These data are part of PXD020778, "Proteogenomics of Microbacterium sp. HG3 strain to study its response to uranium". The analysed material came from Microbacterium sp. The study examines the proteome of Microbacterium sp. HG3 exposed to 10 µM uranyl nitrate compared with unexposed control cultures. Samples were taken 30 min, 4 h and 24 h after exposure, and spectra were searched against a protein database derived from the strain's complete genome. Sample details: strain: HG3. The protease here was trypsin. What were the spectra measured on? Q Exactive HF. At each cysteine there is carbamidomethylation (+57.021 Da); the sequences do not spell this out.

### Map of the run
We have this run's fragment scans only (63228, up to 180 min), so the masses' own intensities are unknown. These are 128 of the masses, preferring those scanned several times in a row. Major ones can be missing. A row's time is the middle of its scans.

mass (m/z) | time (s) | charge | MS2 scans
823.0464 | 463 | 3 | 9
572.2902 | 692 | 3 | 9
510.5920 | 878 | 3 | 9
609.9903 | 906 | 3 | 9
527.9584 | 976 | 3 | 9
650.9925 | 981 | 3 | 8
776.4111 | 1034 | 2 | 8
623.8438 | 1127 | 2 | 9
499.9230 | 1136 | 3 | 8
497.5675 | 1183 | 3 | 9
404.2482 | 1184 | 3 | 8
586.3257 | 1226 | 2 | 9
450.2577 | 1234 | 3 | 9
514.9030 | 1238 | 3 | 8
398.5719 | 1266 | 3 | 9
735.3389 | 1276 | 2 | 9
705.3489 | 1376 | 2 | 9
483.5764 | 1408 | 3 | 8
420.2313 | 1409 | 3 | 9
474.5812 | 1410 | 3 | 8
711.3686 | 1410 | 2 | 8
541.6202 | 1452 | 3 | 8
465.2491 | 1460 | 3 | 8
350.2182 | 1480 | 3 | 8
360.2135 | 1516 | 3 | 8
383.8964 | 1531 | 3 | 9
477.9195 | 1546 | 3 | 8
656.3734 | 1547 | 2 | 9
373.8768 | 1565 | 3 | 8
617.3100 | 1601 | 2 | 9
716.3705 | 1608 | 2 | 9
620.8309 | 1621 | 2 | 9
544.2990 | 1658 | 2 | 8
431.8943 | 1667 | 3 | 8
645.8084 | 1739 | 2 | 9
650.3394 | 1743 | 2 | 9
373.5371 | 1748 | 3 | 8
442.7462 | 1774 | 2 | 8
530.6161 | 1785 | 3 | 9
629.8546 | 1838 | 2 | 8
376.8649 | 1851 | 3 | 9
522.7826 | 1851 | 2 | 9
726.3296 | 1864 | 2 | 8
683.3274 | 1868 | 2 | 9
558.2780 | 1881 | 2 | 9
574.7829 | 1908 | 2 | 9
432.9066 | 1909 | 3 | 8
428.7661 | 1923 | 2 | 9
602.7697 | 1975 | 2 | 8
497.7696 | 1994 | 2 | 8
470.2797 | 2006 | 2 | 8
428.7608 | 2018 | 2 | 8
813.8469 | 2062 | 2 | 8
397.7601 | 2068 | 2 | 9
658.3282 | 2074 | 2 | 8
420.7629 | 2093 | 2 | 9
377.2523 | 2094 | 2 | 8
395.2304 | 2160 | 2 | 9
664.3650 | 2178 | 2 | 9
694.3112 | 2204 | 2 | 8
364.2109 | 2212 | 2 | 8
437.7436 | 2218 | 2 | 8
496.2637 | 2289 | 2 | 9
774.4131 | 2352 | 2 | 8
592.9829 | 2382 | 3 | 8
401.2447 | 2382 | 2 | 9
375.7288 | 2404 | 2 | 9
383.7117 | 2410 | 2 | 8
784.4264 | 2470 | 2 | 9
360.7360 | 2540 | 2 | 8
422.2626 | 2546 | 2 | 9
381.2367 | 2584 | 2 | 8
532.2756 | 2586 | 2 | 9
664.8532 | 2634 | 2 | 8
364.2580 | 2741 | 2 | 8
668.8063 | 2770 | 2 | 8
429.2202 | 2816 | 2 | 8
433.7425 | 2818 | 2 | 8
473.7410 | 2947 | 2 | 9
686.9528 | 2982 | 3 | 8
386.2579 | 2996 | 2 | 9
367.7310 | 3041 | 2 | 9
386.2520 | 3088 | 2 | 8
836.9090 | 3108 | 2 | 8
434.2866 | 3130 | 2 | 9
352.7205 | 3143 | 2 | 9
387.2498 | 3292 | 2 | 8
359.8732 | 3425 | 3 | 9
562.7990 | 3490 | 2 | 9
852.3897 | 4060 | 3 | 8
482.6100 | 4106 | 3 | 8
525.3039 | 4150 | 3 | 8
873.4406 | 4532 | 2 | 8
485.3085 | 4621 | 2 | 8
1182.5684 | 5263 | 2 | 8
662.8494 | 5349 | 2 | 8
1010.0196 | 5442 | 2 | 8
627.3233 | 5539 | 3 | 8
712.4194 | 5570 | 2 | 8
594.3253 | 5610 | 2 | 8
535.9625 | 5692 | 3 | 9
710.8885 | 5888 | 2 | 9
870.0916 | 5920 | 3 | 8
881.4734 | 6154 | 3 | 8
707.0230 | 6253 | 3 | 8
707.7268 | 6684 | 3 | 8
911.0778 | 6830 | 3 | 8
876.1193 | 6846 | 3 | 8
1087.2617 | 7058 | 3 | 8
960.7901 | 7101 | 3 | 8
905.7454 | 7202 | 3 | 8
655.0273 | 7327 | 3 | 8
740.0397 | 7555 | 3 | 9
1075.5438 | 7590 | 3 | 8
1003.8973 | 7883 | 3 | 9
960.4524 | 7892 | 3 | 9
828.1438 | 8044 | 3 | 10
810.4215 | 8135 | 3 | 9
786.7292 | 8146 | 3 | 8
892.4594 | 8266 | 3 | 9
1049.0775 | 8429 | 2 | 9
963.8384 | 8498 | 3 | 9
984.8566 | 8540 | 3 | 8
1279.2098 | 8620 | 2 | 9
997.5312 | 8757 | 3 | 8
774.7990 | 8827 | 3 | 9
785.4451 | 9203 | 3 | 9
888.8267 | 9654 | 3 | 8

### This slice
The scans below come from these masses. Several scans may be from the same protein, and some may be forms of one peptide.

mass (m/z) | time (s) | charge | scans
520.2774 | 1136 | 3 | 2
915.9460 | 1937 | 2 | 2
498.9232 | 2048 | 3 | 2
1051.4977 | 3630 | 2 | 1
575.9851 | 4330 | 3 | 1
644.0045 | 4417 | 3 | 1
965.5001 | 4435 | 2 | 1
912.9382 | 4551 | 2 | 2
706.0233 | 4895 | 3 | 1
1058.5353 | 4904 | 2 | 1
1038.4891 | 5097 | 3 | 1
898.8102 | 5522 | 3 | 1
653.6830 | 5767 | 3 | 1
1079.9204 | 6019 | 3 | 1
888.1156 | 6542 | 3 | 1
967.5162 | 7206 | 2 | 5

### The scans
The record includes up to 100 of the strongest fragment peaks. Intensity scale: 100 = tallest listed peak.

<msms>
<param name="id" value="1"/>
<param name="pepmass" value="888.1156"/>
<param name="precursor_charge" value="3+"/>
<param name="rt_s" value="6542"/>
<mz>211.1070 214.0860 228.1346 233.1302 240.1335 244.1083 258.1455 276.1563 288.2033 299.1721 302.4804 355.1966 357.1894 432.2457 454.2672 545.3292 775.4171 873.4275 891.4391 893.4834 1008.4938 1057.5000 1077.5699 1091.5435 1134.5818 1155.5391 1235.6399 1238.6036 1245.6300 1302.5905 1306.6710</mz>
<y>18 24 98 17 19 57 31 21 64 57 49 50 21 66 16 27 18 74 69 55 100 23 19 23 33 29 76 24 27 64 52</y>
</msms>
Peak labels: {"276.1563": "y2", "432.2457": "y4", "545.3292": "y5", "893.4834": "y8", "1008.4938": "y9", "1155.5391": "y10", "1302.5905": "y11", "258.1455": "b3", "1091.5435": "b11", "1238.6036": "y11-CH4SO", "240.1335": "b3-H2O", "299.1721": "internal QLG", "355.1966": "internal PSVA", "454.2672": "internal PSVAV"}
ID: VGTFGGM(+15.99)KIPSVAVFM(+15.99)DGYQLGVEK (90%)

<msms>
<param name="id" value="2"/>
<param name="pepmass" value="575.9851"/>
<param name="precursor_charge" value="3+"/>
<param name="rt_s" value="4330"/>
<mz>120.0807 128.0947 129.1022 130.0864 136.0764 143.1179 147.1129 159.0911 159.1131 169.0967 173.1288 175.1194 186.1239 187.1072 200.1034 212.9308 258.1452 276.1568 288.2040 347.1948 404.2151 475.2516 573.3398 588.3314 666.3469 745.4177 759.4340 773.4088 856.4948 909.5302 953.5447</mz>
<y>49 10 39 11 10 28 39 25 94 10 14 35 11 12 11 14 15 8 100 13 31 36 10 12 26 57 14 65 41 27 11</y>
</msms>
Peak labels: {"175.1194": "y1", "288.2040": "y2", "573.3398": "y5", "759.4340": "y7", "856.4948": "y8", "953.5447": "y9", "773.4088": "b6", "475.2516": "b8-H2O++", "745.4177": "a6", "159.1131": "internal SV-CO", "169.0967": "internal SV-H2O", "187.1072": "internal SV", "258.1452": "internal SVA", "120.0807": "immonium F", "159.0911": "immonium W"}
ID: WSRFPVPPSVAVDLR (90%)

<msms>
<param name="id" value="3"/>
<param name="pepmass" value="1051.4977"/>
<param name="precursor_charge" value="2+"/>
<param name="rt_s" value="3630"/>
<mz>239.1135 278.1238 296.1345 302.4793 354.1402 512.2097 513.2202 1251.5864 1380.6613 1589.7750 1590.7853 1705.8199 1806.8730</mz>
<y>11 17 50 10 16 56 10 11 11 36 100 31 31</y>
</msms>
Peak labels: {"1589.7750": "y13", "296.1345": "b3", "512.2097": "b5", "278.1238": "b3-H2O", "239.1135": "internal HT", "354.1402": "internal HTD", "1590.7853": "y13 M+1"}
ID: SAHTDPIETLTTEQSWER via the M+1 peak (60%)

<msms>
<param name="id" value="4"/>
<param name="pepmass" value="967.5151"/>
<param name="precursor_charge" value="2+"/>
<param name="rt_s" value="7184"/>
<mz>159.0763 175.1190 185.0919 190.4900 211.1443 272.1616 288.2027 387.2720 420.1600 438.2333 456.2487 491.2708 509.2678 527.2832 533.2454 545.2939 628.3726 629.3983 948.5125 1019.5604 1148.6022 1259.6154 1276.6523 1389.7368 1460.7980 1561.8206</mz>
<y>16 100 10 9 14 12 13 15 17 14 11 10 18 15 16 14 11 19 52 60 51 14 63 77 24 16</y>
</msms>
Peak labels: {"175.1190": "y1", "288.2027": "y2", "387.2720": "y3", "629.3983": "y5", "948.5125": "y8", "1019.5604": "y9", "1148.6022": "y10", "1276.6523": "y11", "1389.7368": "y12", "1561.8206": "y14", "159.0763": "b2", "272.1616": "b3", "545.2939": "b6", "1259.6154": "y11-NH3", "456.2487": "b5-H2O", "527.2832": "b6-H2O"}
ID: SALTTALQEAGFDIEVLR (99%)

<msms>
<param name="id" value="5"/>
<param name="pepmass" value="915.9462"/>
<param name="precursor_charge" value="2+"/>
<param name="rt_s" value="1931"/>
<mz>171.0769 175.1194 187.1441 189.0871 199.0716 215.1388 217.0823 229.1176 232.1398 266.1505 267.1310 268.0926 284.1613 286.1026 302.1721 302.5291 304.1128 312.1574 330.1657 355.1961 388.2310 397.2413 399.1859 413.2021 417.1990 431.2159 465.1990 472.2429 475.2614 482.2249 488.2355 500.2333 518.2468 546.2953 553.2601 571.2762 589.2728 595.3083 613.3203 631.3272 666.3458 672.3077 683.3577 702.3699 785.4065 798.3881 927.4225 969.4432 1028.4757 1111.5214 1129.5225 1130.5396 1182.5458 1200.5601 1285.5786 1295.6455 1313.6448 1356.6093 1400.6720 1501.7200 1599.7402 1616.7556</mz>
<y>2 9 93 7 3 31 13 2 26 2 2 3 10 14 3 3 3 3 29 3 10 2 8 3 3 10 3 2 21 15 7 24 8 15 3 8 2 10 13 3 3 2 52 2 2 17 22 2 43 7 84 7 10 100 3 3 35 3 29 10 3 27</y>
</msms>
Peak labels: {"175.1194": "y1", "232.1398": "y2", "388.2310": "y4", "475.2614": "y5", "546.2953": "y6", "683.3577": "y7", "798.3881": "y8", "927.4225": "y9", "1028.4757": "y10", "1129.5225": "y11", "1200.5601": "y12", "1313.6448": "y13", "1400.6720": "y14", "1501.7200": "y15", "1616.7556": "y16", "215.1388": "b2", "330.1657": "b3", "431.2159": "b4", "518.2468": "b5", "631.3272": "b6", "702.3699": "b7", "1285.5786": "b12", "1356.6093": "b13", "1599.7402": "b16", "1111.5214": "y11-H2O", "1182.5458": "y12-H2O", "1295.6455": "y13-H2O", "312.1574": "b3-H2O", "413.2021": "b4-H2O", "500.2333": "b5-H2O", "613.3203": "b6-H2O", "785.4065": "b8-H2O", "1130.5396": "b11-H2O", "187.1441": "a2", "302.1721": "a3", "171.0769": "internal TS-H2O", "189.0871": "internal TS", "199.0716": "internal DT-H2O", "217.0823": "internal DT", "229.1176": "internal ID", "286.1026": "internal DTS-H2O", "304.1128": "internal DTS", "417.1990": "internal IDTS"}
ID: TIDTSLATTEDHASGVGR (99%)

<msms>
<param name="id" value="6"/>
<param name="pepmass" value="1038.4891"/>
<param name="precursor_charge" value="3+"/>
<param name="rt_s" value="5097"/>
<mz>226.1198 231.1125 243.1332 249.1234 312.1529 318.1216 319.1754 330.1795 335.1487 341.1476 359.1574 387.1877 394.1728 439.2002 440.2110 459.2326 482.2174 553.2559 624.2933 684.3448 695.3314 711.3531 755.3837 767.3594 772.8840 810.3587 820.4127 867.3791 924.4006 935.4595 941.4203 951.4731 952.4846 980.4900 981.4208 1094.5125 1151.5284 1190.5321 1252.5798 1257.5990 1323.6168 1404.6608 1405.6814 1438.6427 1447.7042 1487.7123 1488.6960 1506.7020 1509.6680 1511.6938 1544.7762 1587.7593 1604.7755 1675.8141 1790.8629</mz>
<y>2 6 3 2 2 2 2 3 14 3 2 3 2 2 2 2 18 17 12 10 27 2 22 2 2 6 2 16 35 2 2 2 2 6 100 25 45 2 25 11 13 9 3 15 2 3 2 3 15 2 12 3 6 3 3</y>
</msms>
Peak labels: {"335.1487": "y2", "482.2174": "y3", "553.2559": "y4", "624.2933": "y5", "695.3314": "y6", "810.3587": "y7", "867.3791": "y8", "924.4006": "y9", "981.4208": "y10", "1094.5125": "y11", "1151.5284": "y12", "1252.5798": "y13", "1323.6168": "y14", "1438.6427": "y15", "1509.6680": "y16", "684.3448": "b7", "755.3837": "b8", "980.4900": "b10", "1257.5990": "b13", "1404.6608": "b14", "1604.7755": "b16", "1675.8141": "b17", "1790.8629": "b18", "318.1216": "y2-NH3", "1487.7123": "b15-H2O", "1488.6960": "b15-NH3", "1587.7593": "b16-NH3", "226.1198": "internal PQ", "231.1125": "internal FT-H2O", "249.1234": "internal FT", "359.1574": "internal ADAT", "387.1877": "internal TVAD"}
ID: AAGFTVHAPQGGYFTVADATGLGGGDAAAFCR (99%)

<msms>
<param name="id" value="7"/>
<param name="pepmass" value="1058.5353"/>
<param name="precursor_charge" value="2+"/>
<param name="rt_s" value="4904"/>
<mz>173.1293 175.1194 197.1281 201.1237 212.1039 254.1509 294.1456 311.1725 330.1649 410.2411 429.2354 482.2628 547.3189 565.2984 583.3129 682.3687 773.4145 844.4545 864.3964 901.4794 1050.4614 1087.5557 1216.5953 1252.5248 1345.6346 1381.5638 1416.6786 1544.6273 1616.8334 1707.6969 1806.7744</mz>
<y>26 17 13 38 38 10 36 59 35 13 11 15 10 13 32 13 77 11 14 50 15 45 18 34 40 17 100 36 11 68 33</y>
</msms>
Peak labels: {"175.1194": "y1", "547.3189": "y5", "773.4145": "y7", "844.4545": "y8", "901.4794": "y9", "1087.5557": "y10", "1216.5953": "y11", "1345.6346": "y12", "1416.6786": "y13", "201.1237": "b2", "330.1649": "b3", "429.2354": "b4", "482.2628": "b5-H2O", "583.3129": "b6-H2O", "173.1293": "a2"}
ID: TVEVATVAEEWGAPEASTIR (99%)
Probably mixed in: NPVVYYESDWGSEEWTR, 2+, precursor 1058.97. Ions: b2 212.1039, b3 311.1725, b4 410.2411, y8 1050.4614, y10 1252.5248, y11 1381.5638, y12 1544.6273, y13 1707.6969, y14 1806.7744

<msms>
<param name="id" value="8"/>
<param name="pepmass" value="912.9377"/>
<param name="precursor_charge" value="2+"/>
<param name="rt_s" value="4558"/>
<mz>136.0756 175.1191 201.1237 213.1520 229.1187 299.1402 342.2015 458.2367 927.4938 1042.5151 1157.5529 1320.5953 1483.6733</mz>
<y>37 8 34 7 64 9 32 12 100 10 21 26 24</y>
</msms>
Peak labels: {"175.1191": "y1", "458.2367": "y4", "927.4938": "y9", "1042.5151": "y10", "1157.5529": "y11", "1320.5953": "y12", "1483.6733": "y13", "229.1187": "b2", "342.2015": "b3", "201.1237": "a2", "136.0756": "immonium Y"}
ID: DLIYYDDPGTTLGPER (99%)

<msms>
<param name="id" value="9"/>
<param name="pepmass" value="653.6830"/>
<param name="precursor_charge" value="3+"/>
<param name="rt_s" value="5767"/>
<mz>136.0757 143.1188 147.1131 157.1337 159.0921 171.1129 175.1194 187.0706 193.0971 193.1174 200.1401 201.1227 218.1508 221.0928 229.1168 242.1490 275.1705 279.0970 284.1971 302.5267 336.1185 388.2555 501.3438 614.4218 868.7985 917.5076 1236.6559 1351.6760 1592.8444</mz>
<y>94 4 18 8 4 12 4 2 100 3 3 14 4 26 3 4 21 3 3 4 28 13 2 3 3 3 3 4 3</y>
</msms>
Peak labels: {"147.1131": "y1", "218.1508": "y2", "275.1705": "y3", "388.2555": "y4", "501.3438": "y5", "614.4218": "y6", "221.0928": "b2", "336.1185": "b3", "200.1401": "y2-H2O", "201.1227": "y2-NH3", "193.0971": "a2", "143.1188": "internal LG-CO", "171.1129": "internal LG", "187.0706": "internal DA", "229.1168": "internal DL", "242.1490": "internal LGA", "279.0970": "internal YD", "284.1971": "internal LLG", "136.0757": "immonium Y", "159.0921": "immonium W"}
ID: GYDLDAAERAPWLLLGAK (90%)

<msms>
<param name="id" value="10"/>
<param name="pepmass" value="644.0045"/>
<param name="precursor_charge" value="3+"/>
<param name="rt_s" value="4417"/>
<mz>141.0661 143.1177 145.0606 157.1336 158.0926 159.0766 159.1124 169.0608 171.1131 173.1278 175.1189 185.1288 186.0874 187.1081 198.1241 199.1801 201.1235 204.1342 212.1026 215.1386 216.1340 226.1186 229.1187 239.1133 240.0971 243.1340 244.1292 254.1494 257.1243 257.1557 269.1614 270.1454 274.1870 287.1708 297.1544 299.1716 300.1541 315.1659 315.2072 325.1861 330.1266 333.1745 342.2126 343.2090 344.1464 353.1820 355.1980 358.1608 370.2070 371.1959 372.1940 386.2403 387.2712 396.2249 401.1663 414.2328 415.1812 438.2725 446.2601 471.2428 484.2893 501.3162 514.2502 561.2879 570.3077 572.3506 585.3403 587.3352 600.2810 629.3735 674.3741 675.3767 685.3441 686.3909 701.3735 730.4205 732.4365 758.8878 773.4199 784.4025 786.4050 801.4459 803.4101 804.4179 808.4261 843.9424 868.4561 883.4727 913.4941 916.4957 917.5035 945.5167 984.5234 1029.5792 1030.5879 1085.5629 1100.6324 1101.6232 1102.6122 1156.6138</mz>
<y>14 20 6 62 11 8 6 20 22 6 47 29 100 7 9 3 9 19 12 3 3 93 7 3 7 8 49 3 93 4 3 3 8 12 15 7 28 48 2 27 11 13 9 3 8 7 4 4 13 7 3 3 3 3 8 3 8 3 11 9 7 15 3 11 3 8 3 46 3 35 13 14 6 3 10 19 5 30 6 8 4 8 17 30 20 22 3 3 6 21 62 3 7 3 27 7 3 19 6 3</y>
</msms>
Peak labels: {"175.1189": "y1", "587.3352": "y5", "701.3735": "y13++", "758.8878": "y14++", "808.4261": "y15++", "843.9424": "y16++", "145.0606": "b2", "244.1292": "b3", "315.1659": "b4", "414.2328": "b5", "158.0926": "y1-NH3", "570.3077": "y5-NH3", "685.3441": "y6-NH3", "784.4025": "y7-NH3", "883.4727": "y8-NH3", "984.5234": "y9-NH3", "1085.5629": "y10-NH3", "1156.6138": "y11-NH3", "226.1186": "b3-H2O", "297.1544": "b4-H2O", "396.2249": "b5-H2O", "216.1340": "a3", "287.1708": "a4", "386.2403": "a5", "257.1243": "internal AAN", "300.1541": "internal DIA", "330.1266": "internal VDD", "344.1464": "internal DDI", "401.1663": "internal AVDD", "415.1812": "internal DDIA"}
ID: GSVAVDDIATTVVDAANRR (99%)

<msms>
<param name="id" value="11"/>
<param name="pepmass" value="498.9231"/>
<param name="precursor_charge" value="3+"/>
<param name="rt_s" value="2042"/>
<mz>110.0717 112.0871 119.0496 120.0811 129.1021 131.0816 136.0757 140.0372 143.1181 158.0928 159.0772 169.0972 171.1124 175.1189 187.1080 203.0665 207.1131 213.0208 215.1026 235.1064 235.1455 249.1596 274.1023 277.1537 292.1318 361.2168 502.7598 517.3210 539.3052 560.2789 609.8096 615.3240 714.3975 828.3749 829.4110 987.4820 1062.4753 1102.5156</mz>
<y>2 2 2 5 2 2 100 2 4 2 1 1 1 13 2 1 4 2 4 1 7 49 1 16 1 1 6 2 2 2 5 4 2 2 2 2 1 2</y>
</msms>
Peak labels: {"175.1189": "y1", "361.2168": "y3", "517.3210": "y4", "502.7598": "y9++", "560.2789": "y10++", "609.8096": "y11++", "277.1537": "b2", "158.0928": "y1-NH3", "615.3240": "y5-NH3", "714.3975": "y6-NH3", "829.4110": "y7-NH3", "987.4820": "y9-NH3", "1102.5156": "y10-NH3", "249.1596": "a2", "131.0816": "internal SA-CO", "159.0772": "internal SA", "169.0972": "internal VS-H2O", "187.1080": "internal VS", "203.0665": "internal DS", "215.1026": "internal VD", "274.1023": "internal DSA", "112.0871": "immonium R-NH3", "136.0757": "immonium Y"}
ID: LYVDSADVDRVSR (99%)

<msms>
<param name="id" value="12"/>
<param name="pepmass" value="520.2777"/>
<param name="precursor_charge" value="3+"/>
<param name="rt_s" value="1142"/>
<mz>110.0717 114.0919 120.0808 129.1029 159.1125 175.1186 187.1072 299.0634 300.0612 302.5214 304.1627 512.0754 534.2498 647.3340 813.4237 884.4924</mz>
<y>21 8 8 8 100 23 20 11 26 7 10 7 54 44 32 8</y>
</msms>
Peak labels: {"175.1186": "y1", "304.1627": "y2", "534.2498": "y4", "647.3340": "y5", "187.1072": "b2", "813.4237": "b8", "159.1125": "a2"}
ID: SVGRPSTQVLTEER (90%)

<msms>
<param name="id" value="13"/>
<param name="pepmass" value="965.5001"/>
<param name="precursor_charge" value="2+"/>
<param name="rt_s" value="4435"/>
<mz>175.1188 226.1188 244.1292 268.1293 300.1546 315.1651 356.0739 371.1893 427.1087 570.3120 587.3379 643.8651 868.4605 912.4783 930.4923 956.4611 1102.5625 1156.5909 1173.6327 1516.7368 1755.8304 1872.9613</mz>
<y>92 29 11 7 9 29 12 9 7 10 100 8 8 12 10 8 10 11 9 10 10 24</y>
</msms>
The same neutral mass as scan 10, in a different charge state and at about the same time. Recurring here: that scan's b3, b4, y1 and y5.
Peak labels: {"175.1188": "y1", "587.3379": "y5", "1173.6327": "y11", "643.8651": "y12++", "1872.9613": "y18", "244.1292": "b3", "315.1651": "b4", "570.3120": "y5-NH3", "226.1188": "b3-H2O", "300.1546": "internal DIA"}
ID: GSVAVDDIATTVVDAANRR (90%)

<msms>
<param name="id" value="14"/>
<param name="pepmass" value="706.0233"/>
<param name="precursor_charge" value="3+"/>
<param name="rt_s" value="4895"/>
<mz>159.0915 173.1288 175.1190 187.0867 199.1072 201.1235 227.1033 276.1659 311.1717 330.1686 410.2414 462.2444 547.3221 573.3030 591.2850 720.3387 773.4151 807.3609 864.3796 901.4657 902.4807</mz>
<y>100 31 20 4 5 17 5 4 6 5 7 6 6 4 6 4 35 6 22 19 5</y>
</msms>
Same neutral mass as scan 7, in a different charge state and at about the same time. Shared peaks include scan 7's b2, b3, y1, y5, y7 and y9.
Peak labels: {"175.1190": "y1", "547.3221": "y5", "773.4151": "y7", "901.4657": "y9", "201.1235": "b2", "330.1686": "b3", "173.1288": "a2", "199.1072": "internal PE-CO", "227.1033": "internal PE", "159.0915": "immonium W"}
ID: TVEVATVAEEWGAPEASTIR (90%)
Probably mixed in: NPVVYYESDWGSEEWTR, 3+, precursor 706.31. Ions: y2 276.1659, b3 311.1717, b4 410.2414, y3 462.2444, b5 573.3030, y4 591.2850, y6 807.3609, y7 864.3796

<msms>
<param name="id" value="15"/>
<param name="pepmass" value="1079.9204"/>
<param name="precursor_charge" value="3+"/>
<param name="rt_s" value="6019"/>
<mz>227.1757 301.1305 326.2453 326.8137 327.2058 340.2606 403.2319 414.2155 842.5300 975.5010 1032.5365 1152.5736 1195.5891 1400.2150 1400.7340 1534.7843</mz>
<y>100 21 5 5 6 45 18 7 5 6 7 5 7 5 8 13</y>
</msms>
Peak labels: {"403.2319": "y3", "975.5010": "y9", "1032.5365": "y10", "1195.5891": "y11", "1534.7843": "y14", "1152.5736": "y21++", "1400.2150": "y26++", "227.1757": "b2", "340.2606": "b3", "326.2453": "internal LLV", "327.2058": "internal LVN"}
ID: ILLVNGPNLNLLGSREPEIYGTATLADVER (80%); ILLVNGPNLNLLGTREPEVYGTATLADVER (5%)
More than one sequence is compatible with the scan.

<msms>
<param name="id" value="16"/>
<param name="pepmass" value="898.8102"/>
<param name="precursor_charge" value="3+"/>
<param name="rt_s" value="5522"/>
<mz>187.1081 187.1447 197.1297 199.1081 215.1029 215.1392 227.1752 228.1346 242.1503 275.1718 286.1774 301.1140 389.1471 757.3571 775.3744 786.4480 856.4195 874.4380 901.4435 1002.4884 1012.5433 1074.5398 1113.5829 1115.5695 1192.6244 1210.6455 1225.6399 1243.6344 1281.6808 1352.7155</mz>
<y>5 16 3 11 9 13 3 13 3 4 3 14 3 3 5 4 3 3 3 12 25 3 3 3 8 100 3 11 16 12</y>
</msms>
Peak labels: {"786.4480": "y7", "1012.5433": "y9", "1113.5829": "y10", "1210.6455": "y11", "1281.6808": "y12", "1352.7155": "y13", "215.1392": "b2", "286.1774": "b3", "775.3744": "b7", "874.4380": "b8", "1002.4884": "b9", "1115.5695": "b10", "1243.6344": "b12", "1192.6244": "y11-H2O", "197.1297": "b2-H2O", "757.3571": "b7-H2O", "856.4195": "b8-H2O", "1225.6399": "b12-H2O", "187.1447": "a2", "199.1081": "internal PT", "228.1346": "internal VQ", "242.1503": "internal QL", "301.1140": "internal ENG", "389.1471": "internal CEV"}
ID: TLATCEVVQLAGVAAPTPENGVEVIR (99%)

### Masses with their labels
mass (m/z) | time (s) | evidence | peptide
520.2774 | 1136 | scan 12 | SVGRPSTQVLTEER
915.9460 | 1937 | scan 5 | TIDTSLATTEDHASGVGR
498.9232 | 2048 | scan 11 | LYVDSADVDRVSR
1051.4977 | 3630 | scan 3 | SAHTDPIETLTTEQSWER via the M+1 peak (uncertain)
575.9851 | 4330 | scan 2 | WSRFPVPPSVAVDLR
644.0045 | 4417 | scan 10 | GSVAVDDIATTVVDAANRR
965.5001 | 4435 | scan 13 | GSVAVDDIATTVVDAANRR
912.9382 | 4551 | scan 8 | DLIYYDDPGTTLGPER
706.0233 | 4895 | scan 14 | TVEVATVAEEWGAPEASTIR
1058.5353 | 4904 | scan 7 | TVEVATVAEEWGAPEASTIR
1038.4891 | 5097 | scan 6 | AAGFTVHAPQGGYFTVADATGLGGGDAAAFCR
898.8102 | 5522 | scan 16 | TLATCEVVQLAGVAAPTPENGVEVIR
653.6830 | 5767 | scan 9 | GYDLDAAERAPWLLLGAK
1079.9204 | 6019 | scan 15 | ILLVNGPNLNLLGSREPEIYGTATLADVER (uncertain)
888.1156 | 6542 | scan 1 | VGTFGGM(+15.99)KIPSVAVFM(+15.99)DGYQLGVEK
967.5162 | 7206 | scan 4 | SALTTALQEAGFDIEVLR